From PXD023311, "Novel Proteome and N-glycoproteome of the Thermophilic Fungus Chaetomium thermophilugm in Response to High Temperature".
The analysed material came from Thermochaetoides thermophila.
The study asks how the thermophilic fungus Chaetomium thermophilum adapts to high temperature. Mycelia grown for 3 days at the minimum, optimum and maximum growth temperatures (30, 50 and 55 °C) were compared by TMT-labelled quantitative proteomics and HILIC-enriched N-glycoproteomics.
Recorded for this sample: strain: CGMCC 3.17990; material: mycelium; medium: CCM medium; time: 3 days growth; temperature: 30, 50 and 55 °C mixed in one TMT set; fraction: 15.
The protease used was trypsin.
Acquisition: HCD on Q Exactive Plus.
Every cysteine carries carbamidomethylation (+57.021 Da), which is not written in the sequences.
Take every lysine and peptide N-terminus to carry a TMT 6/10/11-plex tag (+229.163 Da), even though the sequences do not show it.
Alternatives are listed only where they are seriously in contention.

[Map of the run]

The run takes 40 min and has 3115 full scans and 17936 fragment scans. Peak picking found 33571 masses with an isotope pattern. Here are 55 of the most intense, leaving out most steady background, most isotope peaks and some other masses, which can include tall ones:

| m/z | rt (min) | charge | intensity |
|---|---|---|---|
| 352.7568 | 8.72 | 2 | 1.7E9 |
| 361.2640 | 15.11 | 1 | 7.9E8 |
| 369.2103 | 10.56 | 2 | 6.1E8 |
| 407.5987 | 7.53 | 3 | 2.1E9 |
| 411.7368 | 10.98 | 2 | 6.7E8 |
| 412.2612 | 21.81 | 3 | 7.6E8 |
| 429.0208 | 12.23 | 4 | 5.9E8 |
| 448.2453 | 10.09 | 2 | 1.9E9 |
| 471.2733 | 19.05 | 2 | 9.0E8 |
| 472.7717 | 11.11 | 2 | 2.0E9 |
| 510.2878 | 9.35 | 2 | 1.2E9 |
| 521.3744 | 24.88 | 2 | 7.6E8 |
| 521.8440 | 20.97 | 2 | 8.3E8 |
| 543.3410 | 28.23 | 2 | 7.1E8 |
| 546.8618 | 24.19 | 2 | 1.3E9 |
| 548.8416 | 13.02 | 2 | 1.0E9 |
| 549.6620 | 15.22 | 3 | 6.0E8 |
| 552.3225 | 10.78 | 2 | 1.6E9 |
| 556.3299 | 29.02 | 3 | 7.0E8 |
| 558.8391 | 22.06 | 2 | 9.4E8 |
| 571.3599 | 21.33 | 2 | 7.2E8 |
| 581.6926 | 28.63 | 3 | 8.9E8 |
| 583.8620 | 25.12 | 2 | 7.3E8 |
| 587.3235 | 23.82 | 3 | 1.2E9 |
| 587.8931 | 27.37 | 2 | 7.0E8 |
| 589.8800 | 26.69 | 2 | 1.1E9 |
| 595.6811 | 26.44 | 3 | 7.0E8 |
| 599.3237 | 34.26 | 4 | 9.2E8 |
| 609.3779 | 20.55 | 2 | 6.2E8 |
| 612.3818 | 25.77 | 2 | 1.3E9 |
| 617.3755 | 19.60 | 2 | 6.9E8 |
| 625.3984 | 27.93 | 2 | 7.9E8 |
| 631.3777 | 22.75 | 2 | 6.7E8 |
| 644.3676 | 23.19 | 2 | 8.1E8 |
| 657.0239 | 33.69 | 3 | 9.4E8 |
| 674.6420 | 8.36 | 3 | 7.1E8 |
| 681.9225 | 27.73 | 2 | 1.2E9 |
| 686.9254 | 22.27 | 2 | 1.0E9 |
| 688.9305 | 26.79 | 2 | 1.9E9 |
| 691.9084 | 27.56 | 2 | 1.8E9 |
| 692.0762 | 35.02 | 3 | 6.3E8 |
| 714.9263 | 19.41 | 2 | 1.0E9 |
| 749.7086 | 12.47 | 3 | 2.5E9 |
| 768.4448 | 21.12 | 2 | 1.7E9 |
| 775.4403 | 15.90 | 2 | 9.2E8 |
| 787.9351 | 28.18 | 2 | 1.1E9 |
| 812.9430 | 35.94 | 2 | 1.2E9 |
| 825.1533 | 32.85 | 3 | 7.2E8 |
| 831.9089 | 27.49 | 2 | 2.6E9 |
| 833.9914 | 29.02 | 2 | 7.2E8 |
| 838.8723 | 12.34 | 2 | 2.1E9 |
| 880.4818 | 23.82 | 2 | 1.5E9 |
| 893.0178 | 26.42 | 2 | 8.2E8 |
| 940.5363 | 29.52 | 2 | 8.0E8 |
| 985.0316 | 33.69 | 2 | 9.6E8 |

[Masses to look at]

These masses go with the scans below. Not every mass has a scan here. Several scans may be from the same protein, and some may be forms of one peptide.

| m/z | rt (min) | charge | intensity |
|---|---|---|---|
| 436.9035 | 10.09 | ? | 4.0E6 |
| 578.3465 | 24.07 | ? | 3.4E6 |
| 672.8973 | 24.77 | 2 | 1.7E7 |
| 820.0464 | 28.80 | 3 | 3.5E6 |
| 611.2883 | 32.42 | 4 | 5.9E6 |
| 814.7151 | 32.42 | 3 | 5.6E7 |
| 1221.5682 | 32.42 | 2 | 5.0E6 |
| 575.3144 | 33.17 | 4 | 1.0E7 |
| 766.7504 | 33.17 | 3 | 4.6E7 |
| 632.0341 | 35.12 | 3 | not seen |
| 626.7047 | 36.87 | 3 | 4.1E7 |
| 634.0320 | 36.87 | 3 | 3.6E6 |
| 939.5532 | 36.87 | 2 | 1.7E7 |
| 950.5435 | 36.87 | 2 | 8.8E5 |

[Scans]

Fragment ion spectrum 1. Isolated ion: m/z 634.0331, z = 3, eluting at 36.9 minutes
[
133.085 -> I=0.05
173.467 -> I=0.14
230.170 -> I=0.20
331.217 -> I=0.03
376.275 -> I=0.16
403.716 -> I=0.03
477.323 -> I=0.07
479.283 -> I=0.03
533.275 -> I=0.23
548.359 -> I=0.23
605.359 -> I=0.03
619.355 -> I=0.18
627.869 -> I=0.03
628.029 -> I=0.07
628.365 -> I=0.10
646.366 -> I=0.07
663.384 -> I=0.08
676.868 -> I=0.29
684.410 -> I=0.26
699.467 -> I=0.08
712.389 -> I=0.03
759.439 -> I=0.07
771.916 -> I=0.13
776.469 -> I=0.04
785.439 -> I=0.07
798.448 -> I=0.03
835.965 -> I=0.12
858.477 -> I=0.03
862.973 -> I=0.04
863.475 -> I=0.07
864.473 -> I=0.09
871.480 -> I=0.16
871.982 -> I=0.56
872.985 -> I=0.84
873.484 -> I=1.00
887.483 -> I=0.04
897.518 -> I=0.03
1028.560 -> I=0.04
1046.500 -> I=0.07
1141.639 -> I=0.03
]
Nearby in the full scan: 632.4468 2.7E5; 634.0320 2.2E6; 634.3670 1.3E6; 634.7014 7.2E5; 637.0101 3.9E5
Best candidate: TSDLILMVLDATK with a sodium ion in place of a proton (+21.982 Da) (unlocalised)
Posterior probability: 0.90
Peak assignments: y10++ (684.410), y3+ (548.359), b3+ (533.275), cleaved tag (230.170), y9-NH3++ (619.355), y1+ (376.275), precursor-H2O+++ M+1 (628.365), y12++ (785.439), b4+ (646.366), precursor-H2O+++ (628.029), b5+ (759.439), y2+ (477.323), y7+ (1028.560), y8+ (1141.639), y9++ (627.869), y6+ (897.518), y5+ (798.448), b1+ (331.217)

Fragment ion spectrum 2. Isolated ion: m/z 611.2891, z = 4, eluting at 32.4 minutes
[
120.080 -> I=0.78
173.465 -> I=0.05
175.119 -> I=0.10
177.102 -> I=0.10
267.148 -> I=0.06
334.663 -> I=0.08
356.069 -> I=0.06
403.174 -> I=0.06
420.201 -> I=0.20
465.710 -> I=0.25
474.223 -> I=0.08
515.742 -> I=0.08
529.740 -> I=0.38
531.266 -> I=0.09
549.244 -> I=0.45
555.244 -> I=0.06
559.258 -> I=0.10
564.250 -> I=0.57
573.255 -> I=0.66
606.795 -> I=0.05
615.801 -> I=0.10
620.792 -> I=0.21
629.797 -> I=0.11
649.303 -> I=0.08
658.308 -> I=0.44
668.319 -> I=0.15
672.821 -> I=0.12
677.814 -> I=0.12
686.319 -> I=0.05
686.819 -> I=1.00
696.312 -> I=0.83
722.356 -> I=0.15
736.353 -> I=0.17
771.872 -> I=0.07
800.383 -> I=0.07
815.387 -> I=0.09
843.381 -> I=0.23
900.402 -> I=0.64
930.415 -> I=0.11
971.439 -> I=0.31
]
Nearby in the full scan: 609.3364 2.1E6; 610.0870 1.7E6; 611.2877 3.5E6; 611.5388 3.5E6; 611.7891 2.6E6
Best candidate: EGDHFDQSLGGVAGFFENMR
Posterior probability: 0.99
Peak assignments: b11++ (686.819), y5+ (696.312), imm(F) (120.080), b8++ (573.255), y7+ (900.402), b8-H2O++ (564.250), y4+ (549.244), b10++ (658.308), b7++ (529.740), y8+ (971.439), b6++ (465.710), y6+ (843.381), b9-H2O++ (620.792), y3+ (420.201), b12++ (736.353), b4+ (668.319), b11-H2O++ (677.814), b6+ (930.415), b9++ (629.797), y1+ (175.119), b5+ (815.387), b4++ (334.663), b10-H2O++ (649.303), b14++ (800.383), b13++ (771.872), y3-NH3+ (403.174)

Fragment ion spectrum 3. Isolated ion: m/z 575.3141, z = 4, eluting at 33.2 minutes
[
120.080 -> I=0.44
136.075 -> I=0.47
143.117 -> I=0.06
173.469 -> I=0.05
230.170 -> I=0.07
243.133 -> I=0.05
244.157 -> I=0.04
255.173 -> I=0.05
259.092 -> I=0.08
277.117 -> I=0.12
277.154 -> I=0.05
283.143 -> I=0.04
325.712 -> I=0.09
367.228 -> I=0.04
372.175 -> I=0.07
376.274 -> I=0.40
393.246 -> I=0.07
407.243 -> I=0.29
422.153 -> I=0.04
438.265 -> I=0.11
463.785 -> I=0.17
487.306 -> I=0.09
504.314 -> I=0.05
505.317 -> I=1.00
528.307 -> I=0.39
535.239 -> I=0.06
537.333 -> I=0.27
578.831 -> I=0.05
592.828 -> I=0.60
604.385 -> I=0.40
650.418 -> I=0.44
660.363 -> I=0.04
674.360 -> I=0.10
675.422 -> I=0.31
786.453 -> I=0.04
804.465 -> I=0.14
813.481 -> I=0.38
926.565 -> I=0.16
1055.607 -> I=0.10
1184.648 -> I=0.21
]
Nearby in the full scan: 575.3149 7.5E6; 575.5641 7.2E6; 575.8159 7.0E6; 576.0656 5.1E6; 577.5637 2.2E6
Best candidate: HAVIYLEEYFEAVEK
Posterior probability: 0.99
Peak assignments: y2+ (505.317), b8++ (592.828), imm(Y) (136.075), b4+ (650.418), imm(F) (120.080), y1+ (376.274), y3+ (604.385), b7++ (528.307), b5+ (813.481), y4+ (675.422), b5++ (407.243), b3+ (537.333), b8+ (1184.648), b6++ (463.785), b6+ (926.565), y5+ (804.465), internal FE (277.117), b2+ (438.265), b7+ (1055.607), b9++ (674.360), b4++ (325.712), y2-H2O+ (487.306), internal EE (259.092), cleaved tag (230.170), internal LEE (372.175), internal YLEE (535.239), internal IY (277.154), internal LE (243.133), y2-H2O++ (244.157), b1+ (367.228), internal EEY (422.153), y5-H2O+ (786.453)

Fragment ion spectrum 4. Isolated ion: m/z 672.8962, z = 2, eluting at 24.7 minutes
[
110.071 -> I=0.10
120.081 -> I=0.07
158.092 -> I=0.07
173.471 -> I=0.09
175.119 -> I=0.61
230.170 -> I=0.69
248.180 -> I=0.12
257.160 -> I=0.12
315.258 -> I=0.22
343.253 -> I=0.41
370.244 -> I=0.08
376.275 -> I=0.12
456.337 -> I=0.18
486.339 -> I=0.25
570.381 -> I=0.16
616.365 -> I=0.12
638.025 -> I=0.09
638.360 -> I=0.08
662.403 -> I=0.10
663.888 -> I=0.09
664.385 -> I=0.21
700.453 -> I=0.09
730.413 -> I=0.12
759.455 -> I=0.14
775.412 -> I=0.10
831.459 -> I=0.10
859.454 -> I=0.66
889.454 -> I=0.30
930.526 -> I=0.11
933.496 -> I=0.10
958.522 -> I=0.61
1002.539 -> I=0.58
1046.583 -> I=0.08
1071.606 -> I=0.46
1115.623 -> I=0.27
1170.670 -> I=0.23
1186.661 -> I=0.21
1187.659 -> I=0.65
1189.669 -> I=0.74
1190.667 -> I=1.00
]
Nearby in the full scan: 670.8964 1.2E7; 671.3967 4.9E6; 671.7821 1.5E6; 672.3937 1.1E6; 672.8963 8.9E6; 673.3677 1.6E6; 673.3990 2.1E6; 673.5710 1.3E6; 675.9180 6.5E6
Best candidate: LLNCEVLVR
Posterior probability: 0.99
Peak assignments: cleaved tag (230.170), b5+ (859.454), b6+ (958.522), y1+ (175.119), y8+ (1002.539), b7+ (1071.606), b1+ (343.253), y7+ (889.454), y4+ (486.339), b8+ (1170.670), a1+ (315.258), precursor-NH3++ (664.385), b2+ (456.337), b3+ (570.381), b4+ (730.413), y2-NH3+ (257.160), a6+ (930.526), y6+ (775.412), a5+ (831.459), precursor-H2O++ (663.888), y3-NH3+ (370.244), y1-NH3+ (158.092)

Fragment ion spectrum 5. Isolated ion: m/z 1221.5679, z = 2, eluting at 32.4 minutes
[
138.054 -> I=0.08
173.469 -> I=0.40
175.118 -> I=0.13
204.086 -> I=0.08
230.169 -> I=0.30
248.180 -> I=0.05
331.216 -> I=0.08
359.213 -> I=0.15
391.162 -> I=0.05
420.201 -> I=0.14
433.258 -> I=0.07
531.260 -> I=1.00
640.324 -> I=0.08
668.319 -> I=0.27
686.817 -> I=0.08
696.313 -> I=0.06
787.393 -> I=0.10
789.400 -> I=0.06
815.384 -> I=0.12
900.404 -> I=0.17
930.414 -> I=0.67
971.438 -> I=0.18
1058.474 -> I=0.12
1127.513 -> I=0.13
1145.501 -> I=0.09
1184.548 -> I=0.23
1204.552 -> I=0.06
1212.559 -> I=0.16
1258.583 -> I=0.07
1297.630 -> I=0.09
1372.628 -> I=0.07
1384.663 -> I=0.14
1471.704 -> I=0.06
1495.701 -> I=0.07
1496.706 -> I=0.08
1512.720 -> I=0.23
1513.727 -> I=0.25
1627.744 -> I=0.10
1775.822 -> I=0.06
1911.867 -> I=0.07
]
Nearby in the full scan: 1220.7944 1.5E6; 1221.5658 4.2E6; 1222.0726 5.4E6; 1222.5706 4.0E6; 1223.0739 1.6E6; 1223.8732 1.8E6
Same neutral mass as scan 2, in a different charge state and at about the same time. The peaks in common include scan 2's b5+, b6+, b11++, y1+, y3+, y5+, y7+ and y8+.
Best candidate: EGDHFDQSLGGVAGFFENMR
Posterior probability: 0.99
Peak assignments: b3+ (531.260), b6+ (930.414), cleaved tag (230.169), b4+ (668.319), y14+ M+1 (1513.727), y14+ (1512.720), y11+ (1184.548), y8+ (971.438), y7+ (900.404), precursor-H2O++ (1212.559), b1+ (359.213), y3+ (420.201), y13+ (1384.663), y1+ (175.118), y10+ (1127.513), b5+ (815.384), b7+ (1058.474), a5+ (787.393), y15+ (1627.744), y12+ (1297.630), b8+ (1145.501), b11++ (686.817), a1+ (331.216), a4+ (640.324), y14-NH3+ M+1 (1496.706), b11+ (1372.628), b9+ (1258.583), y14-NH3+ (1495.701), y17+ (1911.867), b12+ (1471.704), y5+ (696.313), internal FDQ (391.162)

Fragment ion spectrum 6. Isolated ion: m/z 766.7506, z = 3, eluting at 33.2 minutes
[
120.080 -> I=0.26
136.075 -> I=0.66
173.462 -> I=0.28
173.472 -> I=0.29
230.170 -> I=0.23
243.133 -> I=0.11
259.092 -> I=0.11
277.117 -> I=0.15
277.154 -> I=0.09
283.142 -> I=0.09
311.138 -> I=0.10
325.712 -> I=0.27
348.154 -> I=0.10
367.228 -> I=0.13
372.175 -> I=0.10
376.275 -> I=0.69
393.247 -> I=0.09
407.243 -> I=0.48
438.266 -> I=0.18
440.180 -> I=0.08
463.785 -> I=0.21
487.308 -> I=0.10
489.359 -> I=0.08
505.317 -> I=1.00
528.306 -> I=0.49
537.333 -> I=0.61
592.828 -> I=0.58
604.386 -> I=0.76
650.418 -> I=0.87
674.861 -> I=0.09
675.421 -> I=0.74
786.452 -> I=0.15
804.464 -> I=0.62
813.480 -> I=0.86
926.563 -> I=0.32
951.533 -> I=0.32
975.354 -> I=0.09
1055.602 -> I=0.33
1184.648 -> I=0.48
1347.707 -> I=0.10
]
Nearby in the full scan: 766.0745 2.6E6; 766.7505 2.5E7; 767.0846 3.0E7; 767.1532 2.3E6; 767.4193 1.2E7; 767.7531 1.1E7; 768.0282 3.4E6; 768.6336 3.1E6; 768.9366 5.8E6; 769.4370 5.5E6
Same neutral mass as scan 3, in a different charge state and at about the same time. The peaks in common include that scan's b7++, b8+, b8++, y1+, y2+, y3+, y4+ and y5+.
Best candidate: HAVIYLEEYFEAVEK
Posterior probability: 0.99
Peak assignments: y2+ (505.317), b4+ (650.418), b5+ (813.480), y3+ (604.386), y4+ (675.421), y1+ (376.275), imm(Y) (136.075), y5+ (804.464), b3+ (537.333), b8++ (592.828), b7++ (528.306), b5++ (407.243), b8+ (1184.648), b7+ (1055.602), y6+ (951.533), b6+ (926.563), b4++ (325.712), imm(F) (120.080), cleaved tag (230.170), b6++ (463.785), b2+ (438.266), internal FE (277.117), y5-H2O+ (786.452), b1+ (367.228), internal EE (259.092), internal LE (243.133), b9+ (1347.707), internal LEE (372.175), internal YF (311.138), y2-H2O+ (487.308), internal FEA (348.154), internal YF-CO (283.142), internal IY (277.154), internal EYF (440.180)

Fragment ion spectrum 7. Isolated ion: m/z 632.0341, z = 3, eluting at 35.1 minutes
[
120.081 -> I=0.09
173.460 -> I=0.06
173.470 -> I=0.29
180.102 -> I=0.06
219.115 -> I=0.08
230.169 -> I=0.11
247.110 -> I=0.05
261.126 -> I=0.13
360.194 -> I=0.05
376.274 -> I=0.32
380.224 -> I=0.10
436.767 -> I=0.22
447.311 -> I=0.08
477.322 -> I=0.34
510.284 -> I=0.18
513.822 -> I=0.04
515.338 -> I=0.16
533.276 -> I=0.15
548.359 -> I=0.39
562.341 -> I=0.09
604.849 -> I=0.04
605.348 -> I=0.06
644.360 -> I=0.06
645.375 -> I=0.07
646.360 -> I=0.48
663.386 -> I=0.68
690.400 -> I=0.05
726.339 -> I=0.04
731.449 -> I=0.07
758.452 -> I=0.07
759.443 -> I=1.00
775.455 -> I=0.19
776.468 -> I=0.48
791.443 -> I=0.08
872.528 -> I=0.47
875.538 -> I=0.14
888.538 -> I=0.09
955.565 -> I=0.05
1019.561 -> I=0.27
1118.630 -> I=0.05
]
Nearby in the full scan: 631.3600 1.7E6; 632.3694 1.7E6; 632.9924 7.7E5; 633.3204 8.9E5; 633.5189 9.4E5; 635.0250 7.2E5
Against scan 1, the neutral mass is about 6.00 Da lighter. Recurring here: that scan's b3+, b4+, b5+, y1+, y2+ and y3+.
Best candidate: TSDLILM[Oxidation]VLDATK
Posterior probability: 0.99
Peak assignments: b5+ (759.443), y4+ (663.386), b4+ (646.360), y5+ (776.468), b6+ (872.528), y3+ (548.359), y2+ (477.322), y1+ (376.274), b7+ (1019.561), b3+ (533.276), y6+ (875.538), internal LM[Oxidation] (261.126), cleaved tag (230.169), y5-NH3++ (380.224), internal M[Oxidation]V-CO (219.115), y4-H2O+ (645.375), a5+ (731.449), y5-H2O+ (758.452), b8+ (1118.630), internal LM[Oxidation]V (360.194), b7-CH4SO+ (955.565), internal M[Oxidation]V (247.110)
Probably co-isolated: ATIPYIVEGANLFITQDAK/4 at m/z 631.36, with y2+ (447.311), b3+ (515.338), y3+ (562.341), y4+ (690.400), b5+ (775.455), y5+ (791.443), b6+ (888.538)

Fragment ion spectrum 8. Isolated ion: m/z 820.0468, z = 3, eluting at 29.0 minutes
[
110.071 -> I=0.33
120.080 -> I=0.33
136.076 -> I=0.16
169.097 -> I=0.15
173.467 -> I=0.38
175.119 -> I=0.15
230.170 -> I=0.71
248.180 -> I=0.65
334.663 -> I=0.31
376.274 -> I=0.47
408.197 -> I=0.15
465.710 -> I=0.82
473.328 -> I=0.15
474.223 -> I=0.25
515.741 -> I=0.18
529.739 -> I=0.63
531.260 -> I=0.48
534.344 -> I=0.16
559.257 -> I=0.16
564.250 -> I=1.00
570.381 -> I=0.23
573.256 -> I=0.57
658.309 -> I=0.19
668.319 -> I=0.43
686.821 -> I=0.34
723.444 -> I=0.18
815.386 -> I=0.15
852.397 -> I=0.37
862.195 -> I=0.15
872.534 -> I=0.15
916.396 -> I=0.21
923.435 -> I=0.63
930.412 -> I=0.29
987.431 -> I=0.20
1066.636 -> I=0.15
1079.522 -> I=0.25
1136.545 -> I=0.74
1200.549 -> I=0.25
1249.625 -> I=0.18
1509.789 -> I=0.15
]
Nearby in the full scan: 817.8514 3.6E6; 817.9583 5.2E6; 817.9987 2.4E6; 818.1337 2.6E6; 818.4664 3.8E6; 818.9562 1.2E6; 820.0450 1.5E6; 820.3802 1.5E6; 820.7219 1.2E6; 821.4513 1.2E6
Relative to scan 2, the neutral mass is about 15.99 Da heavier. Shared peaks include scan 2's b5+, b6+, b6++, b7++, b8++, b10++, b11++ and y1+. Moved by the same mass: that scan's y7+ to 916.396, y8+ to 987.431.
Best candidate: EGDHFDQSLGGVAGFFENM[Oxidation]R
Posterior probability: 0.99
Peak assignments: b8-H2O++ (564.250), b6++ (465.710), y11-CH4SO+ (1136.545), cleaved tag (230.170), y8-CH4SO+ (923.435), b7++ (529.739), b8++ (573.256), b3+ (531.260), b4+ (668.319), y7-CH4SO+ (852.397), b11++ (686.821), imm(H) (110.071), imm(F) (120.080), b4++ (334.663), b6+ (930.412), y10-CH4SO+ (1079.522), y11+ (1200.549), y7+ (916.396), y8+ (987.431), b10++ (658.309), y12-CH4SO+ (1249.625), b5+ (815.386), b5++ (408.197), y1+ (175.119)

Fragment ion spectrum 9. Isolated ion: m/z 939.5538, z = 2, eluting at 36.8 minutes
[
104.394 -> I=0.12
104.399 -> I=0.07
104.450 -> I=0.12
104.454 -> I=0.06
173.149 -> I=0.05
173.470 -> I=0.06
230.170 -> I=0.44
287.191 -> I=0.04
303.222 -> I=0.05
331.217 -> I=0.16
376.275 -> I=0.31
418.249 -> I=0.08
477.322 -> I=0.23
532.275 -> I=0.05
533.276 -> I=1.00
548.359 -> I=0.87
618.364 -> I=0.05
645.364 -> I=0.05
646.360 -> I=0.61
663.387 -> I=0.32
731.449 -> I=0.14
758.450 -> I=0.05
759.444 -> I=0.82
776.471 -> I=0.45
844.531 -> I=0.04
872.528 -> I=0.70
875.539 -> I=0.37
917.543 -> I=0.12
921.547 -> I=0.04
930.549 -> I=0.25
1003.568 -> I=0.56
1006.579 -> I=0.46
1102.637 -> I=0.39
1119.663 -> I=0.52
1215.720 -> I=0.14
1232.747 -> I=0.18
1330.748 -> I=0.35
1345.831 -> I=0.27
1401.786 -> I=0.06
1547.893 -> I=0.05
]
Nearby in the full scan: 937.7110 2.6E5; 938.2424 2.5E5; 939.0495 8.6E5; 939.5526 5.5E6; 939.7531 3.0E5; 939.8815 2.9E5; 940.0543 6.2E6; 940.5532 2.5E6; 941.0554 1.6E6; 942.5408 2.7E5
Against scan 7, the neutral mass is about 15.99 Da lighter. Recurring here: that scan's b5+, b6+, y1+, y2+, y3+, y4+, y5+ and y6+. Shifted by that mass: scan 7's b7+ to 1003.568, b8+ to 1102.637.
Best candidate: TSDLILMVLDATK
Posterior probability: 0.99
Peak assignments: b3+ (533.276), y3+ (548.359), b5+ (759.444), b6+ (872.528), b4+ (646.360), b7+ (1003.568), y8+ (1119.663), y7+ (1006.579), y5+ (776.471), cleaved tag (230.170), b8+ (1102.637), y6+ (875.539), b10+ (1330.748), y4+ (663.387), y1+ (376.275), y10+ (1345.831), precursor-H2O++ (930.549), y2+ (477.322), y9+ (1232.747), b1+ (331.217), a5+ (731.449), b9+ (1215.720), b2+ (418.249), b11+ (1401.786), a1+ (303.222), y12+ (1547.893), a4+ (618.364), a6+ (844.531)

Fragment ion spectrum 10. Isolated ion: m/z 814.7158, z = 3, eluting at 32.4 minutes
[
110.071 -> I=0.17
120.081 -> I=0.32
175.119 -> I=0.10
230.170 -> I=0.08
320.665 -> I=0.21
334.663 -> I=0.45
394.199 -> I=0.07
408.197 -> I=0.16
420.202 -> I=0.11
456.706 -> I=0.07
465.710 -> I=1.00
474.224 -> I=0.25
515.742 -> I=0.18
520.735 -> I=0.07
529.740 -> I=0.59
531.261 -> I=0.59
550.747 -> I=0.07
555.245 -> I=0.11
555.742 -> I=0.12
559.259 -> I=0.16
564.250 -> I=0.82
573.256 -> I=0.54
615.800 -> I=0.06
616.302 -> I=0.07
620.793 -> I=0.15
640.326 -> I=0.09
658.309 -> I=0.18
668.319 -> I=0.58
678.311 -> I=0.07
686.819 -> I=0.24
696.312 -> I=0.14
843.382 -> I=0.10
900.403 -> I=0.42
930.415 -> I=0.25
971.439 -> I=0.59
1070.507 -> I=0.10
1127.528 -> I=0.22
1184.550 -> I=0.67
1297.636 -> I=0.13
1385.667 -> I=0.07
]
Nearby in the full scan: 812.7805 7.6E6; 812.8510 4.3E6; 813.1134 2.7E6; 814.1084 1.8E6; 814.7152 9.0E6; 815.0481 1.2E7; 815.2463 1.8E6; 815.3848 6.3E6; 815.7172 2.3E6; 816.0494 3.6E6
Same neutral mass as scan 2, at another charge and at about the same time. Shared peaks include that scan's b10++, b11++, y1+, y3+, y5+, y6+, y7+ and y8+.
Best candidate: EGDHFDQSLGGVAGFFENMR
Posterior probability: 0.99
Peak assignments: b6++ (465.710), b8-H2O++ (564.250), y11+ (1184.550), b3+ (531.261), y8+ (971.439), b7++ (529.740), b4+ (668.319), b8++ (573.256), b4++ (334.663), y7+ (900.403), imm(F) (120.081), b6+ (930.415), b11++ (686.819), y10+ (1127.528), b10++ (658.309), imm(H) (110.071), b5++ (408.197), b9-H2O++ (620.793), y5+ (696.312), y12+ (1297.636), y3+ (420.202), y9+ (1070.507), y1+ (175.119), y6+ (843.382), a4+ (640.326), cleaved tag (230.170), b7-H2O++ (520.735), b6-H2O++ (456.706)

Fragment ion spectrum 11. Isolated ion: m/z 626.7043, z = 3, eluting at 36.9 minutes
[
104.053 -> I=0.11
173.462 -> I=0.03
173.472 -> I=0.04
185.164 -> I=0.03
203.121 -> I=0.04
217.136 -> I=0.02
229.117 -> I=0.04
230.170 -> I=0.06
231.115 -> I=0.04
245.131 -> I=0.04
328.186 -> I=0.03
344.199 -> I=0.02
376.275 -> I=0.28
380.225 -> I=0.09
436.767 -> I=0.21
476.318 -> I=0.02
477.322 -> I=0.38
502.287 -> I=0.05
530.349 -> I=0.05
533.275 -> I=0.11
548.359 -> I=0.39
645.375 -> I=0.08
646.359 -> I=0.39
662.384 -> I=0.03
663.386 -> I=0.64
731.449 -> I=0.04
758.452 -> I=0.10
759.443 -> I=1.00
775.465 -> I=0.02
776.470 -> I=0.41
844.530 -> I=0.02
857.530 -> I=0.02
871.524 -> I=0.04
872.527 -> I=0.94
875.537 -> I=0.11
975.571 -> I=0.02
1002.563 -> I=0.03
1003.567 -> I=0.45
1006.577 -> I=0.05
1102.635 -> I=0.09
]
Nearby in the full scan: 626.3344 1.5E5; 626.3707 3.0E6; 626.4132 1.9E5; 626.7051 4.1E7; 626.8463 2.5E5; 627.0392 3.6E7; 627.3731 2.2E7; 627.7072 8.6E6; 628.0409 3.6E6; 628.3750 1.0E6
The same neutral mass as scan 9, at another charge and at about the same time. The peaks in common include that scan's b8+, y1+, y2+, y3+, y4+, y5+, y6+ and y7+.
Best candidate: TSDLILMVLDATK
Posterior probability: 0.99
Peak assignments: b5+ (759.443), b6+ (872.527), y4+ (663.386), b7+ (1003.567), y5+ (776.470), b4+ (646.359), y3+ (548.359), y2+ (477.322), y1+ (376.275), imm(M) (104.053), y6+ (875.537), b3+ (533.275), y5-H2O+ (758.452), b8+ (1102.635), y5-NH3++ (380.225), y4-H2O+ (645.375), cleaved tag (230.170), y7+ (1006.577), y3-H2O+ (530.349), internal MV-CO (203.121), internal LM (245.131), a5+ (731.449), internal DL (229.117), internal MV (231.115), internal VLD (328.186), a6+ (844.530), y6-H2O+ (857.530), internal LM-CO (217.136), a7+ (975.571), internal LMV (344.199)

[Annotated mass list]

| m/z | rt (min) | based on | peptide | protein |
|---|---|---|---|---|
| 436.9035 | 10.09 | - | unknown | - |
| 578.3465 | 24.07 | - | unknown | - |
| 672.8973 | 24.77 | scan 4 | LLNCEVLVR | Putative GTP-binding protein (G0S7S6) |
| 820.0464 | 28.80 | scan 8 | EGDHFDQSLGGVAGFFENM[Oxidation]R | PH domain-containing protein (G0S8Z2) |
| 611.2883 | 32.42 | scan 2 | EGDHFDQSLGGVAGFFENMR | PH domain-containing protein (G0S8Z2) |
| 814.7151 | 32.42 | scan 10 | EGDHFDQSLGGVAGFFENMR | PH domain-containing protein (G0S8Z2) |
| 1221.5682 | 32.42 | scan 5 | EGDHFDQSLGGVAGFFENMR | PH domain-containing protein (G0S8Z2) |
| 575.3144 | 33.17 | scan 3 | HAVIYLEEYFEAVEK | PH domain-containing protein (G0S8Z2) |
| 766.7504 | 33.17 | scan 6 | HAVIYLEEYFEAVEK | PH domain-containing protein (G0S8Z2) |
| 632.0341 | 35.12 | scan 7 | TSDLILM[Oxidation]VLDATK | Putative GTP-binding protein (G0S7S6) |
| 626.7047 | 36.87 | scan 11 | TSDLILMVLDATK | Putative GTP-binding protein (G0S7S6) |
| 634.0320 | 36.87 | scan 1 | TSDLILMVLDATK with a sodium ion in place of a proton (+21.982 Da); the site is not settled | Putative GTP-binding protein (G0S7S6) |
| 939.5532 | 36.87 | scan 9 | TSDLILMVLDATK | Putative GTP-binding protein (G0S7S6) |
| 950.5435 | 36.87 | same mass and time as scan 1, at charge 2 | TSDLILMVLDATK with a sodium ion in place of a proton (+21.982 Da); the site is not settled | Putative GTP-binding protein (G0S7S6) |

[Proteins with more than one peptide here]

- Scans 1, 4, 7, 9 and 11: 2 peptides of Putative GTP-binding protein (CTHT_0028660, G0S7S6, Chaetomium thermophilum). These scans cover residues 141-153 and 214-222 of its 371 residues.
- Scans 2, 3, 5, 6, 8 and 10: 2 peptides of PH domain-containing protein (CTHT_0043960, G0S8Z2, Chaetomium thermophilum). These scans cover residues 109-123 and 145-164 of its 550 residues.